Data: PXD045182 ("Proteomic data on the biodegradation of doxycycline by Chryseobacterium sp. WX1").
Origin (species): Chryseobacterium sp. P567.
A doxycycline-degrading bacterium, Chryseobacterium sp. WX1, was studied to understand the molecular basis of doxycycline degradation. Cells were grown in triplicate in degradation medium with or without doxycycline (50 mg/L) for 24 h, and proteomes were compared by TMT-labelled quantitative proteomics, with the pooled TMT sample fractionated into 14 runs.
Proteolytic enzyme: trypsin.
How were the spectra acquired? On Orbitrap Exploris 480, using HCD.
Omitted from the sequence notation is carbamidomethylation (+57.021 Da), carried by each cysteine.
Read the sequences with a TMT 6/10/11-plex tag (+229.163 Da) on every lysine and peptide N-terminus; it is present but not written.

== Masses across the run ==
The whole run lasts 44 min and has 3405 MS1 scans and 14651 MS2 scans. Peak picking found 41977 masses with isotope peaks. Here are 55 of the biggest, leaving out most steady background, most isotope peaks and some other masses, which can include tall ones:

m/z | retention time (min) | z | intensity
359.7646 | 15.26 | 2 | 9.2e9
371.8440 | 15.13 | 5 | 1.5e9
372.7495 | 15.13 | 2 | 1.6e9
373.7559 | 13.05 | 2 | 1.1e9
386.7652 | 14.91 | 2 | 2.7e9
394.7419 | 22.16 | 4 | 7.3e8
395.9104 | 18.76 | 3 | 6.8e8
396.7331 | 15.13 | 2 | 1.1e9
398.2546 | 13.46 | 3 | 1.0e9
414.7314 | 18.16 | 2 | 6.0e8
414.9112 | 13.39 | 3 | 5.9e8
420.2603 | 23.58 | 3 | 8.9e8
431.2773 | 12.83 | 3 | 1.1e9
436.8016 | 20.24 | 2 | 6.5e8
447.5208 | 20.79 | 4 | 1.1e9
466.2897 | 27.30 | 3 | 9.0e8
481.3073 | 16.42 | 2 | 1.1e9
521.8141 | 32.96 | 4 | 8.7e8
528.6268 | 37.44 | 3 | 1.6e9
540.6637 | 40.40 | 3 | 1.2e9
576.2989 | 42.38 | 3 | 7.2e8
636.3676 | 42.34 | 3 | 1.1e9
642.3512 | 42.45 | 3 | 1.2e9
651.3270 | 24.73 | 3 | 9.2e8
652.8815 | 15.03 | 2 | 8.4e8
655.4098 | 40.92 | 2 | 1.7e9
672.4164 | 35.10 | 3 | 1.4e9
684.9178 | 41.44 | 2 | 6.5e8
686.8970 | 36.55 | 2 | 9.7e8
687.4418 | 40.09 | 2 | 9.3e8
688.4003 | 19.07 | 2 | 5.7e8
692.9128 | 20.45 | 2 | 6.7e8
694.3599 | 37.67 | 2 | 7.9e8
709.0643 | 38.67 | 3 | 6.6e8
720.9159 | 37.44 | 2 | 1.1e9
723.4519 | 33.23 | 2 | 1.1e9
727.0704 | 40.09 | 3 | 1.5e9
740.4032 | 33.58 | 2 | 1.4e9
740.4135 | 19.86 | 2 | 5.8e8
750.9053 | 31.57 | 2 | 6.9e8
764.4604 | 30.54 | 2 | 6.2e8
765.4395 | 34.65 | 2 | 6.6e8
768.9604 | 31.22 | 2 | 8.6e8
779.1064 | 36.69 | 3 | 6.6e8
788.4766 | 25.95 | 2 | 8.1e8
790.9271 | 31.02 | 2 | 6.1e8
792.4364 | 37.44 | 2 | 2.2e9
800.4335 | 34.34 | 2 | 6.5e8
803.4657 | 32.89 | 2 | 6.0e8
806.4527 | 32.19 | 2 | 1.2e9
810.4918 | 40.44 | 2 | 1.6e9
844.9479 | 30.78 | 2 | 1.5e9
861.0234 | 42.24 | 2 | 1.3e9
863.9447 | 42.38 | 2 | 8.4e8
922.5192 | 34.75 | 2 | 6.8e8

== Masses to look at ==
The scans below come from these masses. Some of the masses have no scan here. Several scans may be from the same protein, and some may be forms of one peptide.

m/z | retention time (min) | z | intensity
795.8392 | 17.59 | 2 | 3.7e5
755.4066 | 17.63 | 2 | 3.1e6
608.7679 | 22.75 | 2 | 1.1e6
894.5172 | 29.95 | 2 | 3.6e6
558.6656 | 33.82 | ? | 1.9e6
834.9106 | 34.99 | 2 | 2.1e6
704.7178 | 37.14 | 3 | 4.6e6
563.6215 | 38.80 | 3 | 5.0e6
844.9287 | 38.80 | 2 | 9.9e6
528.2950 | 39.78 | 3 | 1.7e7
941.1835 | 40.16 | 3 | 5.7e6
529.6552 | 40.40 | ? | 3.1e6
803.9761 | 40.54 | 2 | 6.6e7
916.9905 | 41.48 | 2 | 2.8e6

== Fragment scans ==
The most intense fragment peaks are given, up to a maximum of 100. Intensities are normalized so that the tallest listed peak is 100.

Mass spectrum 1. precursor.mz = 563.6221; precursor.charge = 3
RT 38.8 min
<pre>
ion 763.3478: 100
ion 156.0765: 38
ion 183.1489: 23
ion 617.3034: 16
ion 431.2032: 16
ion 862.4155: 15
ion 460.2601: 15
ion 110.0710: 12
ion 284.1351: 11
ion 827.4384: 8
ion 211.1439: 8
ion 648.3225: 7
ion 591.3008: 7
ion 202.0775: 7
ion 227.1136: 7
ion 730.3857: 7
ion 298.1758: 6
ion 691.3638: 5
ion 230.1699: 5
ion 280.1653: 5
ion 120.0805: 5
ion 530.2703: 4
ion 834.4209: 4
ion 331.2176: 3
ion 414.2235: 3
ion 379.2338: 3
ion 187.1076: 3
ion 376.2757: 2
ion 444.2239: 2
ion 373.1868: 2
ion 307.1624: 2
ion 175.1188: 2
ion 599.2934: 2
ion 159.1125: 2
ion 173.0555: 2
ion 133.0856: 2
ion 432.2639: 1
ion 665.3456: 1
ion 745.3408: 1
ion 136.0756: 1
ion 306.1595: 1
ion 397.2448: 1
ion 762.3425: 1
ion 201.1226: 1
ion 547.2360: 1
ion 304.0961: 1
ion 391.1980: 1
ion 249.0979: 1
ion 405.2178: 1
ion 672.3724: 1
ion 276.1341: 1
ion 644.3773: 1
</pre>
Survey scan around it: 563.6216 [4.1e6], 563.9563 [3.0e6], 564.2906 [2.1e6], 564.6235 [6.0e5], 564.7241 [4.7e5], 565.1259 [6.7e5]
Top candidate: TEMGDVPLSVFGAH
P(correct): 99%
Peaks accounted for: {"110.0710": "immonium H", "120.0805": "immonium F", "156.0765": "y(1)", "159.1125": "internal SV-CO", "173.0555": "internal GD", "183.1489": "internal PL-CO", "187.1076": "internal SV", "201.1226": "internal LS", "211.1439": "internal PL", "227.1136": "y(2)", "230.1699": "cleaved tag", "276.1341": "internal FGA", "280.1653": "internal PLS-H2O", "284.1351": "y(3)", "298.1758": "internal PLS", "304.0961": "internal MGD", "331.2176": "b(1)", "391.1980": "internal SVFG", "397.2448": "internal VPLS", "405.2178": "y(8)-H2O^2+", "414.2235": "y(8)^2+", "431.2032": "y(4)", "432.2639": "a(2)", "460.2601": "b(2)", "530.2703": "y(5)", "591.3008": "b(3)", "599.2934": "y(6)-H2O", "617.3034": "y(6)", "648.3225": "b(4)", "730.3857": "y(7)", "745.3408": "b(5)-H2O", "763.3478": "b(5)", "827.4384": "y(8)", "834.4209": "a(6)", "862.4155": "b(6)"}

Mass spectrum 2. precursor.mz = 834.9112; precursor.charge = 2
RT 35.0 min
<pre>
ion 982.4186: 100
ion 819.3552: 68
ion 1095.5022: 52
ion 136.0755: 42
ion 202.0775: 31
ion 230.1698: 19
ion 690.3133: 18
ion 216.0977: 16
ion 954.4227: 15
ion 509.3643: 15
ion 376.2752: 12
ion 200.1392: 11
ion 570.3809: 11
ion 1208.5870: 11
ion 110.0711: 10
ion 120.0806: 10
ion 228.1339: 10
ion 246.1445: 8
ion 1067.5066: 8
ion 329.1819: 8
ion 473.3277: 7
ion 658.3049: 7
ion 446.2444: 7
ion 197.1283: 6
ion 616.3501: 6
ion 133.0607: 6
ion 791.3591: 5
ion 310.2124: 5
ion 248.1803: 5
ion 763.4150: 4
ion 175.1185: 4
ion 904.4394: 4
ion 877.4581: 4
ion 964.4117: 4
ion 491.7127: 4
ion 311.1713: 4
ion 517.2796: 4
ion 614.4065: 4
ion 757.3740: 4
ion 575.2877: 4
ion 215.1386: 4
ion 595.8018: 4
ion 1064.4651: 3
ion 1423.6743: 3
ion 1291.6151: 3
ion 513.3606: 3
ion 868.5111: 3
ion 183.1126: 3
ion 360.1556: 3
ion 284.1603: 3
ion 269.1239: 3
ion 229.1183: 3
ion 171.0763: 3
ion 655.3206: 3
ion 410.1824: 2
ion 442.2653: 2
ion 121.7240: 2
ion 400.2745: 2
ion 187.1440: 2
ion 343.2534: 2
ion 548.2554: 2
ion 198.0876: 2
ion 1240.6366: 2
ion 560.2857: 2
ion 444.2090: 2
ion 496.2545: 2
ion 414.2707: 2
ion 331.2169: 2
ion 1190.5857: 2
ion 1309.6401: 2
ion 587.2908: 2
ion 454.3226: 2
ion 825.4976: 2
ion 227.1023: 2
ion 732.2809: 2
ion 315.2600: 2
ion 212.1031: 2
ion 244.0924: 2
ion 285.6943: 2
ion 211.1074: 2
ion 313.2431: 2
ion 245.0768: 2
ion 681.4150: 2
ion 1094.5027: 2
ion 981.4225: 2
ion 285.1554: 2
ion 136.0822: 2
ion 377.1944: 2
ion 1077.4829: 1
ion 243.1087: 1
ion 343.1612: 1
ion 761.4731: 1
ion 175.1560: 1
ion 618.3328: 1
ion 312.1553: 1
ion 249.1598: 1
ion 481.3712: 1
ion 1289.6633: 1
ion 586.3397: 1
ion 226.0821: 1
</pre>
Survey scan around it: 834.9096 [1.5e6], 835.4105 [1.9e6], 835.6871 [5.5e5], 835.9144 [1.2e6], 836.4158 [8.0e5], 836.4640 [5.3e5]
Top candidate: TDEDEYILTNIN
P(correct): 99%
Peaks accounted for: {"133.0607": "y(1)", "136.0755": "immonium Y", "187.1440": "internal LT-CO", "197.1283": "internal LT-H2O", "198.0876": "internal TN-H2O", "215.1386": "internal LT", "216.0977": "internal TN", "228.1339": "y(2)-H2O", "229.1183": "y(2)-NH3", "230.1698": "cleaved tag", "245.0768": "internal DE", "246.1445": "y(2)", "311.1713": "internal LTN-H2O", "329.1819": "internal LTN", "331.2169": "b(1)", "343.1612": "y(3)-NH3", "442.2653": "internal ILTN", "444.2090": "y(4)-NH3", "446.2444": "b(2)", "575.2877": "b(3)", "690.3133": "b(4)", "791.3591": "a(5)", "819.3552": "b(5)", "954.4227": "a(6)", "964.4117": "b(6)-H2O", "982.4186": "b(6)", "1067.5066": "a(7)", "1077.4829": "b(7)-H2O", "1095.5022": "b(7)", "1190.5857": "b(8)-H2O", "1208.5870": "b(8)", "1291.6151": "b(9)-H2O", "1309.6401": "b(9)", "1423.6743": "b(10)"}

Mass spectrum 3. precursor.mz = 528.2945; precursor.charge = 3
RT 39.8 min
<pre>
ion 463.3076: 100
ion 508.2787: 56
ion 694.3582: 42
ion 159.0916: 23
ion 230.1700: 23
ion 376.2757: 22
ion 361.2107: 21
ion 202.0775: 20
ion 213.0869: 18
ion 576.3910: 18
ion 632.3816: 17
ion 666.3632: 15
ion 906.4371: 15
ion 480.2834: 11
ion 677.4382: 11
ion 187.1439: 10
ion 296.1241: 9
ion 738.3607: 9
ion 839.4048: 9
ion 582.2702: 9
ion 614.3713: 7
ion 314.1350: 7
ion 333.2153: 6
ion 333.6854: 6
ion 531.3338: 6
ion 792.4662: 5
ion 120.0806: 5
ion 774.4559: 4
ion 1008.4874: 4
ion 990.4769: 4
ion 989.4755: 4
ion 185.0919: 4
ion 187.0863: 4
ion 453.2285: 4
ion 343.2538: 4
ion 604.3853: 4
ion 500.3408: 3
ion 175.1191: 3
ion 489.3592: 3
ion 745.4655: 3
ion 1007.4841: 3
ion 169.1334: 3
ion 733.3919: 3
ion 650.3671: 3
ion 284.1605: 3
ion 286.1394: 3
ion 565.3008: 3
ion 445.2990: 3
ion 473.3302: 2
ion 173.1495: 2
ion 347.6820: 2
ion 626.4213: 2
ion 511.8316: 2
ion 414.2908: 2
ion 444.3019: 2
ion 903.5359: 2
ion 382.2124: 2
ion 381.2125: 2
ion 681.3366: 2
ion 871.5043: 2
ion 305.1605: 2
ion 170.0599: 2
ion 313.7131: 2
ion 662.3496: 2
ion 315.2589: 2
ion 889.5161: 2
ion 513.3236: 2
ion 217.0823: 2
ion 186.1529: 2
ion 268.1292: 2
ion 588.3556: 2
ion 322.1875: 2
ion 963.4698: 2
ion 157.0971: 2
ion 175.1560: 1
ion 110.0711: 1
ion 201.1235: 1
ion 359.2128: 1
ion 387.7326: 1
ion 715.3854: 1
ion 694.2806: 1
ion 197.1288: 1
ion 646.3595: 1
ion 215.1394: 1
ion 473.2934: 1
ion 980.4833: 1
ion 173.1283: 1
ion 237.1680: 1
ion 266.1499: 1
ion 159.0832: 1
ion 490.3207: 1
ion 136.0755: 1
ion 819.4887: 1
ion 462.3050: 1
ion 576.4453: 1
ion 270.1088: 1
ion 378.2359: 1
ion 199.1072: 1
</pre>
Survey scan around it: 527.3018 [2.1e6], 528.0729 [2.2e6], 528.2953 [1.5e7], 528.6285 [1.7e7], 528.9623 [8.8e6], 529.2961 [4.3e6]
Top candidate: MFWPDTISK
P(correct): 99%
Peaks accounted for: {"120.0806": "immonium F", "159.0916": "immonium W", "173.1283": "internal IS-CO", "185.0919": "internal PD-CO", "187.1439": "internal TI-CO", "197.1288": "internal TI-H2O", "201.1235": "internal IS", "213.0869": "internal PD", "215.1394": "internal TI", "217.0823": "internal DT", "230.1700": "cleaved tag", "296.1241": "internal PDT-H2O", "314.1350": "internal PDT", "333.2153": "a(1)", "361.2107": "b(1)", "376.2757": "y(1)", "387.7326": "y(5)-H2O^2+", "445.2990": "y(2)-H2O", "463.3076": "y(2)", "480.2834": "a(2)", "508.2787": "b(2)", "576.3910": "y(3)", "666.3632": "a(3)", "677.4382": "y(4)", "694.3582": "b(3)", "774.4559": "y(5)-H2O", "792.4662": "y(5)", "871.5043": "y(6)-H2O", "889.5161": "y(6)", "906.4371": "b(5)", "989.4755": "b(6)-H2O", "990.4769": "b(6)-H2O iso1", "1007.4841": "b(6)"}
Looks chimeric with: LTSTITGVEMFR [z=3] - y(1) 175.1191, y(2) 322.1875, b(2) 444.3019, y(3) 453.2285, b(3) 531.3338, y(4) 582.2702, b(4) 632.3816, y(5) 681.3366, y(6) 738.3607, b(5) 745.4655, y(7) 839.4048, b(7) 903.5359

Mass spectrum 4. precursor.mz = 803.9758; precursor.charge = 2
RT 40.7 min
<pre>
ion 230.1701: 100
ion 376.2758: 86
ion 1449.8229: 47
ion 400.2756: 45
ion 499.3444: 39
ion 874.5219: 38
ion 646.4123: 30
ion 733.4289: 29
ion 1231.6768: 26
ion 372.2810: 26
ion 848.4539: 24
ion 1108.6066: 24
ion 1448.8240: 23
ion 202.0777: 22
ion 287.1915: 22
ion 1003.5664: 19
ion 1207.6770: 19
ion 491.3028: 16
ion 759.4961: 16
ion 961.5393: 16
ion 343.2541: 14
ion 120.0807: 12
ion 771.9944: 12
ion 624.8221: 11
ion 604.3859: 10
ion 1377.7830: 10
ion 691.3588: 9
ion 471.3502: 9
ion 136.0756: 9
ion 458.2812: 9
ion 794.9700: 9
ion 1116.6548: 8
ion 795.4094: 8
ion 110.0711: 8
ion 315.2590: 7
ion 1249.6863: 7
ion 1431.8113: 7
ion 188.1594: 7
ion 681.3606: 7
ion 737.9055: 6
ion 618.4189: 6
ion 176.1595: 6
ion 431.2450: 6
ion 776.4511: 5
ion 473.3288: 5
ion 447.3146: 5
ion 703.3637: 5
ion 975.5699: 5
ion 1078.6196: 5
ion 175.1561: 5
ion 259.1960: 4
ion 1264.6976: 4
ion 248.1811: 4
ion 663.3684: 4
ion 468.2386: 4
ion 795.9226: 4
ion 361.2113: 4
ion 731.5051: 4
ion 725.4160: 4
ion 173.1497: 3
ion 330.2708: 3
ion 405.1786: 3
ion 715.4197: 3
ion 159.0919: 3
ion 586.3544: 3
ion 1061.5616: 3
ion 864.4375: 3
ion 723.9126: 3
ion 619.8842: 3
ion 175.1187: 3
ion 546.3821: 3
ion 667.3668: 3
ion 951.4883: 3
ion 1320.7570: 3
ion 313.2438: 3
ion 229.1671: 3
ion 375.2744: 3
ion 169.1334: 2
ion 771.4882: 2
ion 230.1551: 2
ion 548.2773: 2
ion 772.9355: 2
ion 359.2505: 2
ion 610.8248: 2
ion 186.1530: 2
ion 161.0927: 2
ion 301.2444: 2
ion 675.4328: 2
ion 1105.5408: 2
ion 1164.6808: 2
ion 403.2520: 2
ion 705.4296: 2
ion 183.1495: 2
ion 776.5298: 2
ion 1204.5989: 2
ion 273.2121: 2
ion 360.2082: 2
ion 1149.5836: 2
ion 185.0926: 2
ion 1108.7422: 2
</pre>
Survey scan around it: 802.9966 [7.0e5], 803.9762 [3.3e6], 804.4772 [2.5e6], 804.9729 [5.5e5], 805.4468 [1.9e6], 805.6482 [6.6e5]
Top candidate: GIVFIDEIDK
P(correct): 99%
Peaks accounted for: {"120.0807": "immonium F", "230.1701": "cleaved tag", "259.1960": "a(1)", "287.1915": "b(1)", "359.2505": "y(1)-NH3", "372.2810": "a(2)", "376.2758": "y(1)", "400.2756": "b(2)", "471.3502": "a(3)", "491.3028": "y(2)", "499.3444": "b(3)", "604.3859": "y(3)", "618.4189": "a(4)", "646.4123": "b(4)", "715.4197": "y(4)-H2O", "731.5051": "a(5)", "733.4289": "y(4)", "759.4961": "b(5)", "794.9700": "precursor-H2O^2+", "848.4539": "y(5)", "874.5219": "b(6)", "961.5393": "y(6)", "975.5699": "a(7)", "1003.5664": "b(7)", "1108.6066": "y(7)", "1116.6548": "b(8)", "1207.6770": "y(8)", "1231.6768": "b(9)", "1320.7570": "y(9)"}

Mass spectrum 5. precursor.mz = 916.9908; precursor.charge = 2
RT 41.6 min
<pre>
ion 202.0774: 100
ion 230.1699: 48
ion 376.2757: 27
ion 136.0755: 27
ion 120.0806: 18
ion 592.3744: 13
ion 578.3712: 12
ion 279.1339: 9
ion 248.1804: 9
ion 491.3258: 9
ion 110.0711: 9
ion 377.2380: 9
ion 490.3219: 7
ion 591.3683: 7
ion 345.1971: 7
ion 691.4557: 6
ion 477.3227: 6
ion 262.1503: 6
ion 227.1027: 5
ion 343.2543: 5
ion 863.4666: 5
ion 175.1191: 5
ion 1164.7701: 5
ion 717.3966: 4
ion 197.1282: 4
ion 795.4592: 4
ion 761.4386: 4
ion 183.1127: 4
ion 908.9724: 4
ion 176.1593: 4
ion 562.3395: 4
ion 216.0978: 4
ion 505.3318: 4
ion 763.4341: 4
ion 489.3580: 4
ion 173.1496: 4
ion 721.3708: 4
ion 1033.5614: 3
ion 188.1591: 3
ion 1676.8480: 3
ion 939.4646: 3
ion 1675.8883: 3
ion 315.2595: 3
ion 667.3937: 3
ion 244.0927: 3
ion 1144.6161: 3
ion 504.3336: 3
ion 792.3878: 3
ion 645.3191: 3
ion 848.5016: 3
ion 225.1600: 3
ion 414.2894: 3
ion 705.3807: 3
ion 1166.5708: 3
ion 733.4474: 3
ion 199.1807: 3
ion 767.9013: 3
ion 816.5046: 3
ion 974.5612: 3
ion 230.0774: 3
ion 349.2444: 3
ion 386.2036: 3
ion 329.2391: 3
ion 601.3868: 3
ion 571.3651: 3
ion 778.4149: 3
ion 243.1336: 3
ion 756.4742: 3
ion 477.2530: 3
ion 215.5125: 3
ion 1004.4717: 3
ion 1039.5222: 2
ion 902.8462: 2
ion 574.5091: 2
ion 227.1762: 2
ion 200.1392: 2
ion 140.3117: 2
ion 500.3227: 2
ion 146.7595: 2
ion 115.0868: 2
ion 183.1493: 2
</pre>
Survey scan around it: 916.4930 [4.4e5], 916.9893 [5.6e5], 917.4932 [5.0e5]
Top candidate: DWNFFVQYQK
P(correct): 90%
Peaks accounted for: {"120.0806": "immonium F", "136.0755": "immonium Y", "230.1699": "cleaved tag", "345.1971": "b(1)", "376.2757": "y(1)", "504.3336": "y(2)", "645.3191": "b(3)", "667.3937": "y(3)", "792.3878": "b(4)", "795.4592": "y(4)", "939.4646": "b(5)"}

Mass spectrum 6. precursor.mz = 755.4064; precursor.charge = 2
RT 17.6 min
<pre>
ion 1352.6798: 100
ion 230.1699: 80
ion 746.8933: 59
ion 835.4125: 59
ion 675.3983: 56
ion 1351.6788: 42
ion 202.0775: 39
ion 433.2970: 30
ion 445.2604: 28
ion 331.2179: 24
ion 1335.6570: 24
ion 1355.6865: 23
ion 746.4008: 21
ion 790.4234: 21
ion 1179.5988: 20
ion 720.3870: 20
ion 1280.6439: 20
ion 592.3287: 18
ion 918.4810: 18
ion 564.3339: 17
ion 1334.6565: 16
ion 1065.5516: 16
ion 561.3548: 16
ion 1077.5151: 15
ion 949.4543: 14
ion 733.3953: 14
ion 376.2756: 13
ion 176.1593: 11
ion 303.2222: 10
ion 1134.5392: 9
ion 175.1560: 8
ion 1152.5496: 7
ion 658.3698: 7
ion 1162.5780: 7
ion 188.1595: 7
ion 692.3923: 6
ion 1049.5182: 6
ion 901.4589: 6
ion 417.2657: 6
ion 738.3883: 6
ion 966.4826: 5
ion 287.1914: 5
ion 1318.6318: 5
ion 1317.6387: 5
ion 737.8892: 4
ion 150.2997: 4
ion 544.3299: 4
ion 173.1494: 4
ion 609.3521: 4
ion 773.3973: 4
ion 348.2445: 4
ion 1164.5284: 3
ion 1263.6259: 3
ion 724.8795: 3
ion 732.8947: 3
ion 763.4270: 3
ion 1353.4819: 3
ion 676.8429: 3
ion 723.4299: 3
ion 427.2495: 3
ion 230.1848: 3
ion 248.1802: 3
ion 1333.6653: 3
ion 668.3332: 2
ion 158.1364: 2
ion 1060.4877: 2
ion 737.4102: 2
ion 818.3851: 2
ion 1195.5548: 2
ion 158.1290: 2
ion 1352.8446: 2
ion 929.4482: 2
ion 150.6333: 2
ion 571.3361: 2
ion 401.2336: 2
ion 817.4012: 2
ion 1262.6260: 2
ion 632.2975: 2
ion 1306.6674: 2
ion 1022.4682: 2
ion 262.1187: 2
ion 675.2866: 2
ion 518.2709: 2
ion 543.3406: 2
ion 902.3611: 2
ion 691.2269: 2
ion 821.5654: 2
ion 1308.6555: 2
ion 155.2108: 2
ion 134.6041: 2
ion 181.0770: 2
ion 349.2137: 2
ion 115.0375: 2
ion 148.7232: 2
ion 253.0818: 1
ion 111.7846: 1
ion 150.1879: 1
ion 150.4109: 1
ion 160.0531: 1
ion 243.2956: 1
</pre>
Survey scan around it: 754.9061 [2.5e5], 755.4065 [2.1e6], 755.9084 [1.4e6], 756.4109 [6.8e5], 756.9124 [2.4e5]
Top candidate: TNFQDNQGK
P(correct): 99%
Peaks accounted for: {"230.1699": "cleaved tag", "262.1187": "internal NF", "303.2222": "a(1)", "331.2179": "b(1)", "376.2756": "y(1)", "417.2657": "a(2)", "427.2495": "b(2)-H2O", "433.2970": "y(2)", "445.2604": "b(2)", "543.3406": "y(3)-H2O", "544.3299": "y(3)-NH3", "561.3548": "y(3)", "564.3339": "a(3)", "592.3287": "b(3)", "658.3698": "y(4)-NH3", "675.3983": "y(4)", "692.3923": "a(4)", "720.3870": "b(4)", "746.4008": "precursor-H2O^2+", "746.8933": "precursor-NH3^2+", "773.3973": "y(5)-NH3", "790.4234": "y(5)", "817.4012": "b(5)-H2O", "818.3851": "b(5)-NH3", "835.4125": "b(5)", "901.4589": "y(6)-NH3", "918.4810": "y(6)", "949.4543": "b(6)", "1049.5182": "a(7)", "1060.4877": "b(7)-NH3", "1065.5516": "y(7)", "1077.5151": "b(7)", "1134.5392": "b(8)", "1162.5780": "y(8)-NH3", "1179.5988": "y(8)"}

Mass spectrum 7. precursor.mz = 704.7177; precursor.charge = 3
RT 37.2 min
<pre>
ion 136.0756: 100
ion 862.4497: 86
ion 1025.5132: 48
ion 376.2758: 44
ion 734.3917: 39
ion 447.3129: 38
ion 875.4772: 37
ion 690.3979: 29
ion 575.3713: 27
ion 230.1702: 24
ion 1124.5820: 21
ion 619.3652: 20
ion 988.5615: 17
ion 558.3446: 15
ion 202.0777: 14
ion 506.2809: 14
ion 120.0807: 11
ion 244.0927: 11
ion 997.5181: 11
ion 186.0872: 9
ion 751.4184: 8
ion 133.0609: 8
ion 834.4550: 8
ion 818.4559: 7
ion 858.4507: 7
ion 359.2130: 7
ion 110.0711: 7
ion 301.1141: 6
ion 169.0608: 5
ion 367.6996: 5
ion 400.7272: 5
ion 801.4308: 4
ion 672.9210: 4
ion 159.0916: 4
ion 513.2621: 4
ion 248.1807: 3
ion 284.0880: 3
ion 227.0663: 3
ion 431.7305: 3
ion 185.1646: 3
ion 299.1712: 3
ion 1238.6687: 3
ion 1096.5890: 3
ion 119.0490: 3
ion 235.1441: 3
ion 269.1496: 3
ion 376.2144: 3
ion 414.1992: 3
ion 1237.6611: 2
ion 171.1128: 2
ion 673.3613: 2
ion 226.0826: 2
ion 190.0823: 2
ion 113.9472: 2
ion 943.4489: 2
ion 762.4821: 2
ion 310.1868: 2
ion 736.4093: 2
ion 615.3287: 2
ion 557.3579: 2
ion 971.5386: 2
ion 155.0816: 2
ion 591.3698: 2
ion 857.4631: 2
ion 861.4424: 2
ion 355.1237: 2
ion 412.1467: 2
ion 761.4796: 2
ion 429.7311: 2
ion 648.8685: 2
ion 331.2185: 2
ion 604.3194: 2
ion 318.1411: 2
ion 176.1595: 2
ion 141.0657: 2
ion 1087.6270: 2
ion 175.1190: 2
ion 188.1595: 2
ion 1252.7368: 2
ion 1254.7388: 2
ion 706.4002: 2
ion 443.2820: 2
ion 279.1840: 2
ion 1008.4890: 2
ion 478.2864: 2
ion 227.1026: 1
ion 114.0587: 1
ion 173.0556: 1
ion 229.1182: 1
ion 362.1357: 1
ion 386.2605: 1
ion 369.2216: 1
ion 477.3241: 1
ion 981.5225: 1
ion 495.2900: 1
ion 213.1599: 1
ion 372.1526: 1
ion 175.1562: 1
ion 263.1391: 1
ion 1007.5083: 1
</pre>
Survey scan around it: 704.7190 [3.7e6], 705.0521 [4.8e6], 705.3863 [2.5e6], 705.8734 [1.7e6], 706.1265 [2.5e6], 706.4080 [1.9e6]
Top candidate: EFLDQYVIGQDQAK
P(correct): 99%
Peaks accounted for: {"120.0807": "immonium F", "136.0756": "immonium Y", "171.1128": "internal IG", "185.1646": "internal VI-CO", "186.0872": "internal GQ", "213.1599": "internal VI", "229.1182": "internal LD", "230.1702": "cleaved tag", "235.1441": "internal YV-CO", "244.0927": "internal DQ", "263.1391": "internal YV", "299.1712": "internal IGQ", "301.1141": "internal GQD", "331.2185": "a(1)", "359.2130": "b(1)", "372.1526": "internal QDQ", "376.2758": "y(1)", "400.7272": "y(5)-H2O^2+", "414.1992": "internal IGQD", "429.7311": "y(6)-NH3^2+", "447.3129": "y(2)", "478.2864": "a(2)", "506.2809": "b(2)", "557.3579": "y(3)-H2O", "558.3446": "y(3)-NH3", "575.3713": "y(3)", "591.3698": "a(3)", "619.3652": "b(3)", "690.3979": "y(4)", "706.4002": "a(4)", "734.3917": "b(4)", "801.4308": "y(5)-NH3", "818.4559": "y(5)", "834.4550": "a(5)", "857.4631": "y(6)-H2O", "858.4507": "y(6)-NH3", "862.4497": "b(5)", "875.4772": "y(6)", "971.5386": "y(7)-NH3", "988.5615": "y(7)", "997.5181": "a(6)", "1007.5083": "b(6)-H2O", "1008.4890": "b(6)-NH3", "1025.5132": "b(6)", "1087.6270": "y(8)", "1096.5890": "a(7)", "1124.5820": "b(7)", "1237.6611": "b(8)", "1238.6687": "b(8) iso1"}

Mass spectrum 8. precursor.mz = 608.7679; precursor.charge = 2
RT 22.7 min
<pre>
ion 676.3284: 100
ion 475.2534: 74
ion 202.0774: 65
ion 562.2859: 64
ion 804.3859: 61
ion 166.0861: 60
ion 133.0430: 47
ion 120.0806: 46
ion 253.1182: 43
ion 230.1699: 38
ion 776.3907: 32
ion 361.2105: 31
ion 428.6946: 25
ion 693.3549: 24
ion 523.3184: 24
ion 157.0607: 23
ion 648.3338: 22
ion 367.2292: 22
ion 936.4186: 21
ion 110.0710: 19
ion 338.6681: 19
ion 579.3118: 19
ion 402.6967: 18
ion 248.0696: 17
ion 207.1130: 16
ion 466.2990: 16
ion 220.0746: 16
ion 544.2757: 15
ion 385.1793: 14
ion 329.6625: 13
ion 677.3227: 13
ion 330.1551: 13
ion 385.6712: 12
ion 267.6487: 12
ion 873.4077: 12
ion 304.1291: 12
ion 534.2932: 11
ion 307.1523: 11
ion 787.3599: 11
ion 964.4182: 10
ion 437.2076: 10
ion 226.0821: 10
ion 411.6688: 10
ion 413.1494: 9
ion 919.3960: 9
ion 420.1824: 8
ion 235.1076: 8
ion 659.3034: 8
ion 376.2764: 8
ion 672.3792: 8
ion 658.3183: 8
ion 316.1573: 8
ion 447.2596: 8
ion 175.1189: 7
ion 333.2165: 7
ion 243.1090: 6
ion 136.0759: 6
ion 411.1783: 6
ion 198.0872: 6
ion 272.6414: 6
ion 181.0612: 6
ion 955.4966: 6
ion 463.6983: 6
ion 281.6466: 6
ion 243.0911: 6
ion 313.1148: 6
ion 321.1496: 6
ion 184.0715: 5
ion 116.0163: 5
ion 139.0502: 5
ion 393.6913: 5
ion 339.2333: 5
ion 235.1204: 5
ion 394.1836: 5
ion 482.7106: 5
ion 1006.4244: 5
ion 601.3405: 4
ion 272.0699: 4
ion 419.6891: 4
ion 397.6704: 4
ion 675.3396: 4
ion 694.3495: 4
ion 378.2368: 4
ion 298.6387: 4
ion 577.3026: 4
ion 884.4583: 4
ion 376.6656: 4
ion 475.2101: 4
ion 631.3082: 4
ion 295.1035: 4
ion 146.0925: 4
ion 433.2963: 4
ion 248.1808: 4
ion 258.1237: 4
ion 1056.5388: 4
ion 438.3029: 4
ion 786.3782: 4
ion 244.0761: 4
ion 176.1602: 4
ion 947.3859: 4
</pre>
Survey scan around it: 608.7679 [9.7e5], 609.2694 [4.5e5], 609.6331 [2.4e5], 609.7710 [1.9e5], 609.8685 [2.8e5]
Top candidate: MNSNQCSF
P(correct): 99%
Peaks accounted for: {"120.0806": "immonium F", "133.0430": "immonium C(cam)", "166.0861": "y(1)", "230.1699": "cleaved tag", "235.1076": "y(2)-H2O", "253.1182": "y(2)", "333.2165": "a(1)", "361.2105": "b(1)", "413.1494": "y(3)", "447.2596": "a(2)", "475.2534": "b(2)", "534.2932": "a(3)", "544.2757": "b(3)-H2O", "562.2859": "b(3)", "648.3338": "a(4)", "658.3183": "b(4)-H2O", "659.3034": "b(4)-NH3", "676.3284": "b(4)", "776.3907": "a(5)", "786.3782": "b(5)-H2O", "787.3599": "b(5)-NH3", "804.3859": "b(5)", "936.4186": "a(6)", "947.3859": "b(6)-NH3", "964.4182": "b(6)"}

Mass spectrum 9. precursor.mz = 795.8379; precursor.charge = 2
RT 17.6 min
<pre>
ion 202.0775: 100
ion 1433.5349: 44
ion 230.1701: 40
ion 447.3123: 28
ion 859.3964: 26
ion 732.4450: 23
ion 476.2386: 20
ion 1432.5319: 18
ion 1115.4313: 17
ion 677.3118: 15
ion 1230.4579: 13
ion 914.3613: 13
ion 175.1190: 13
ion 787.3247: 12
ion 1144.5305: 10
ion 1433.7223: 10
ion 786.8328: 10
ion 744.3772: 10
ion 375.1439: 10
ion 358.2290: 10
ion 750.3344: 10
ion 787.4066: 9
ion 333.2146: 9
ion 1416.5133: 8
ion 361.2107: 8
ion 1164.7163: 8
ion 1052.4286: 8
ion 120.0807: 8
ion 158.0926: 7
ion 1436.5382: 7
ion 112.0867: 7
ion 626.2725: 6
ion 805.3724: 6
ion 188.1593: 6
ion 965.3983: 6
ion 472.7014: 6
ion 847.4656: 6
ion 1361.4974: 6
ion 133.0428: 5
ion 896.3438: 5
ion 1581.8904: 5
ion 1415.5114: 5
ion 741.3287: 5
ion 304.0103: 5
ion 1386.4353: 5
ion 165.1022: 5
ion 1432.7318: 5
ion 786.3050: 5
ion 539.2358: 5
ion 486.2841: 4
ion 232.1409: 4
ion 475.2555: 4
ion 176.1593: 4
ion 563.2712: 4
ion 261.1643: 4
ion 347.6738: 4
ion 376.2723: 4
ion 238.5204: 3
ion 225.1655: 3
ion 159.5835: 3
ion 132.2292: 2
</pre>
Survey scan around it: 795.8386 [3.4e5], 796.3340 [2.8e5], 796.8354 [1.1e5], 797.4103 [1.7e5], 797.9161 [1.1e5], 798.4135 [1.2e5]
Top candidate: MN(deam)SNQCSFCGR
P(correct): 99%
Peaks accounted for: {"112.0867": "immonium R-NH3", "120.0807": "immonium F", "133.0428": "immonium C(cam)", "158.0926": "y(1)-NH3", "175.1190": "y(1)", "230.1701": "cleaved tag", "232.1409": "y(2)", "333.2146": "a(1)", "361.2107": "b(1)", "375.1439": "y(3)-NH3", "476.2386": "b(2)", "539.2358": "y(4)", "563.2712": "b(3)", "626.2725": "y(5)", "677.3118": "b(4)", "786.3050": "y(6)", "786.8328": "precursor-H2O^2+", "787.3247": "precursor-NH3^2+", "805.3724": "b(5)", "896.3438": "y(7)-H2O", "914.3613": "y(7)", "965.3983": "b(6)", "1052.4286": "b(7)", "1115.4313": "y(9)", "1230.4579": "y(10)"}

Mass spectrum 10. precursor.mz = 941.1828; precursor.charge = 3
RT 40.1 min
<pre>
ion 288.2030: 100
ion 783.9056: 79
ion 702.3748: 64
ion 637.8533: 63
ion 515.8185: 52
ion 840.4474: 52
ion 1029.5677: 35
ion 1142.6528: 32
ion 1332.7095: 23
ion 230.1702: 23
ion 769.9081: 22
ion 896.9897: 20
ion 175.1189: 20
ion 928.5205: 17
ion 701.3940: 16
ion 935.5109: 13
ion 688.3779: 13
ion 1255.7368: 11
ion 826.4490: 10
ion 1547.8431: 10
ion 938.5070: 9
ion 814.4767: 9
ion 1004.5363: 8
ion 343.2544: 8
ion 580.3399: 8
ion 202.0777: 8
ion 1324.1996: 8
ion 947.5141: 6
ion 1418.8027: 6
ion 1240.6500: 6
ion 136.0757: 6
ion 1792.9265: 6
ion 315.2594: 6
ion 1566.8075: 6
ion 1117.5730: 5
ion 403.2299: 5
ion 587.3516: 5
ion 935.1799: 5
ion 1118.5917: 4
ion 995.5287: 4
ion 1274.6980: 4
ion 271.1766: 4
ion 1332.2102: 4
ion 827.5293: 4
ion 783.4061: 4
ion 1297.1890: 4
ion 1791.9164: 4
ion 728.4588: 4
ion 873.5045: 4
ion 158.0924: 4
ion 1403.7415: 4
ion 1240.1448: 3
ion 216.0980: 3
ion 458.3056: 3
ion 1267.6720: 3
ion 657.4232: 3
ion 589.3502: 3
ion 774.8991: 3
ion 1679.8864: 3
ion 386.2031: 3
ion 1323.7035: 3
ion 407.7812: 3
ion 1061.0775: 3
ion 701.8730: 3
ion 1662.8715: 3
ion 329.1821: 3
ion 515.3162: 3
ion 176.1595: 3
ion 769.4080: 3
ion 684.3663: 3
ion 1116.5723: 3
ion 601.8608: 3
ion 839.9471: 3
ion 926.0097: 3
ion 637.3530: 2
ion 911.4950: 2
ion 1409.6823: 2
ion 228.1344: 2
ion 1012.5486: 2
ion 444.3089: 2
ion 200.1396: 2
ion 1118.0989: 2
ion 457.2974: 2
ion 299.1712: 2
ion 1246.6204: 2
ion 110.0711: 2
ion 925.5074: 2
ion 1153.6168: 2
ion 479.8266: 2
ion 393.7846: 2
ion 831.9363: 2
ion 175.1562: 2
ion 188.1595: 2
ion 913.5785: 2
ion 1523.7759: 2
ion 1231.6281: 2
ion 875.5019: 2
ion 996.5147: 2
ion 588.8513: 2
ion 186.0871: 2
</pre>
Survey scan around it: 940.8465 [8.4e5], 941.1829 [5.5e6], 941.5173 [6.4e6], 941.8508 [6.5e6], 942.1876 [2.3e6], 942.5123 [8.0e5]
Top candidate: INKTDEDEYILTNINAIDLR
P(correct): 99%
Peaks accounted for: {"136.0757": "immonium Y", "158.0924": "y(1)-NH3", "175.1189": "y(1)", "186.0871": "internal NA", "200.1396": "internal NI-CO", "216.0980": "internal TN", "228.1344": "internal NI", "230.1702": "cleaved tag", "271.1766": "y(2)-NH3", "288.2030": "y(2)", "299.1712": "internal INA", "315.2594": "a(1)", "329.1821": "internal LTN", "343.2544": "b(1)", "386.2031": "y(3)-NH3", "403.2299": "y(3)", "407.7812": "b(3)^2+", "457.2974": "b(2)", "458.3056": "b(4)^2+", "515.8185": "b(5)^2+", "580.3399": "b(6)^2+", "587.3516": "y(5)", "637.8533": "b(7)^2+", "684.3663": "y(6)-NH3", "688.3779": "internal NKTD", "701.3940": "y(6)", "702.3748": "b(8)^2+", "774.8991": "b(9)-H2O^2+", "783.9056": "b(9)^2+", "814.4767": "y(7)", "831.9363": "y(14)^2+", "840.4474": "b(10)^2+", "896.9897": "b(11)^2+", "911.4950": "y(8)-NH3", "928.5205": "y(8)", "935.1799": "precursor-H2O^3+", "935.5109": "precursor-NH3^3+", "938.5070": "b(12)-H2O^2+", "947.5141": "b(12)^2+", "995.5287": "b(13)-H2O^2+", "1004.5363": "b(13)^2+", "1012.5486": "y(9)-NH3", "1029.5677": "y(9)", "1061.0775": "b(14)^2+", "1118.0989": "b(15)^2+", "1118.5917": "b(15)^2+ iso1", "1142.6528": "y(10)", "1153.6168": "b(16)^2+", "1231.6281": "y(19)-NH3^2+", "1240.1448": "y(19)^2+", "1240.6500": "y(19)^2+ iso1", "1255.7368": "y(11)", "1267.6720": "b(18)^2+", "1274.6980": "b(7)", "1403.7415": "b(8)", "1418.8027": "y(12)", "1547.8431": "y(13)", "1566.8075": "b(9)", "1662.8715": "y(14)", "1679.8864": "b(10)", "1791.9164": "y(15)", "1792.9265": "y(15) iso1"}

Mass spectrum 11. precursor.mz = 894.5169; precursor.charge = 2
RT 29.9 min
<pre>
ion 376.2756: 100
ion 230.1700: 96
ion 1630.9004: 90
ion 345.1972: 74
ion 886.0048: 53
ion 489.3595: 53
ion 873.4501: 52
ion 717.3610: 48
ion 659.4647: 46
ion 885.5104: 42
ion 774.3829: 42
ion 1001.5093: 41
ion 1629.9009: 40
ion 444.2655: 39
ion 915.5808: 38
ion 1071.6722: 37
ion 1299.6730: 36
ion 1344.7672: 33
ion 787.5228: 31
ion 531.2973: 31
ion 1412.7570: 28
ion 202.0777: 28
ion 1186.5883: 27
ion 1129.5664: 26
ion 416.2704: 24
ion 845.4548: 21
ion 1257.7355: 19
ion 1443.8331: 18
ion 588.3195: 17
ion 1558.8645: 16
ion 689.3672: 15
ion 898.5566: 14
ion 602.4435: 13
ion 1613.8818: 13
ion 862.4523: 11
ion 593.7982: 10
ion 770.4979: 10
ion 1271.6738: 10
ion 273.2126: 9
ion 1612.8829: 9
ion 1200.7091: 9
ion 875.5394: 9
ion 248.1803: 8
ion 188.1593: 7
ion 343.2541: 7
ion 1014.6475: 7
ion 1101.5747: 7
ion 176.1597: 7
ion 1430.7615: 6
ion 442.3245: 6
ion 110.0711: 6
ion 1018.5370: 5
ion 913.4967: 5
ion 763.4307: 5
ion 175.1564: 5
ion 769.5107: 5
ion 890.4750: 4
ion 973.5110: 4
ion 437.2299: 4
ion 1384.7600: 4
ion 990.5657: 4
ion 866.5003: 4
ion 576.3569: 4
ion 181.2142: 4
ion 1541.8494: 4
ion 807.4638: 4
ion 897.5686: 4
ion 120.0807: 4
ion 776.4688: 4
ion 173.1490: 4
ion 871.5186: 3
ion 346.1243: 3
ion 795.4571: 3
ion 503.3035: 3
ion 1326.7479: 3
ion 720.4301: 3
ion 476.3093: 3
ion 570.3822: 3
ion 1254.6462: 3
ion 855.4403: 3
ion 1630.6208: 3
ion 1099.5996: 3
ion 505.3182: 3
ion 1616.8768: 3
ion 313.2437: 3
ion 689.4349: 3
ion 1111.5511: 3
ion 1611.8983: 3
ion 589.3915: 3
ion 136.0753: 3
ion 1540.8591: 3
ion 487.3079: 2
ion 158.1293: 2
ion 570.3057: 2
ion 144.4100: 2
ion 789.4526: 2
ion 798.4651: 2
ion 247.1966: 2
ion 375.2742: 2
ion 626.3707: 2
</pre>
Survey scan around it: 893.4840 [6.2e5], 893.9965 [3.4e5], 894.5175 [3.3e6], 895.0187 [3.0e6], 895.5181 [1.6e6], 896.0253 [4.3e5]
Top candidate: DVSGEGVQQGLLK
P(correct): 99%
Peaks accounted for: {"230.1700": "cleaved tag", "345.1972": "b(1)", "376.2756": "y(1)", "416.2704": "a(2)", "444.2655": "b(2)", "489.3595": "y(2)", "503.3035": "a(3)", "531.2973": "b(3)", "570.3057": "b(4)-H2O", "588.3195": "b(4)", "602.4435": "y(3)", "659.4647": "y(4)", "689.3672": "a(5)", "717.3610": "b(5)", "770.4979": "y(5)-NH3", "774.3829": "b(6)", "787.5228": "y(5)", "845.4548": "a(7)", "855.4403": "b(7)-H2O", "873.4501": "b(7)", "885.5104": "precursor-H2O^2+", "886.0048": "precursor-NH3^2+", "898.5566": "y(6)-NH3", "915.5808": "y(6)", "973.5110": "a(8)", "1001.5093": "b(8)", "1014.6475": "y(7)", "1071.6722": "y(8)", "1101.5747": "a(9)", "1111.5511": "b(9)-H2O", "1129.5664": "b(9)", "1186.5883": "b(10)", "1200.7091": "y(9)", "1257.7355": "y(10)", "1271.6738": "a(11)", "1299.6730": "b(11)", "1326.7479": "y(11)-H2O", "1344.7672": "y(11)", "1384.7600": "a(12)", "1412.7570": "b(12)", "1443.8331": "y(12)"}

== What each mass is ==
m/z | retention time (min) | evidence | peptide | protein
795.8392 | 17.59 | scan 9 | MN(deam)SNQCSFCGR | clpX
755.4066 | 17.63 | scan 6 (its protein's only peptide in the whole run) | TNFQDNQGK | Uncharacterized protein (A0A411DK37) (rests on one peptide)
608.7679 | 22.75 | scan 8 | MNSNQCSF | clpX
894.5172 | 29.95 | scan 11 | DVSGEGVQQGLLK | clpX
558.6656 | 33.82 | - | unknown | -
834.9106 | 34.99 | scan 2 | TDEDEYILTNIN | clpX
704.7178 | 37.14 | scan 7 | EFLDQYVIGQDQAK | clpX
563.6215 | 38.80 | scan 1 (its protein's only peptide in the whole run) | TEMGDVPLSVFGAH | Peptidoglycan synthetase (A0AAD1DXH0) (rests on one peptide)
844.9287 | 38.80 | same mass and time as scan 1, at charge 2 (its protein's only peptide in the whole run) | TEMGDVPLSVFGAH | Peptidoglycan synthetase (A0AAD1DXH0) (rests on one peptide)
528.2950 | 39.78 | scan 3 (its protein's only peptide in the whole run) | MFWPDTISK | Propionate 3-nitronate monooxygenase (A0AAD1DWK0) (rests on one peptide)
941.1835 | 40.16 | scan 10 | INKTDEDEYILTNINAIDLR | clpX
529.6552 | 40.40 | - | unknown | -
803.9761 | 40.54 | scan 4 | GIVFIDEIDK | clpX
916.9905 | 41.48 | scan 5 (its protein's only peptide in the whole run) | DWNFFVQYQK | Outer membrane protein beta-barrel domain-containing protein (A0A411DQN4) (rests on one peptide)

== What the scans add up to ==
- Scans 2, 4, 7, 8, 9, 10 and 11: 7 peptides of ATP-dependent Clp protease ATP-binding subunit ClpX (clpX, A0A411DSL8, Chryseobacterium indologenes). These scans cover residues 1-11, 65-78, 173-182, 195-207 and 268-287 of its 395 residues.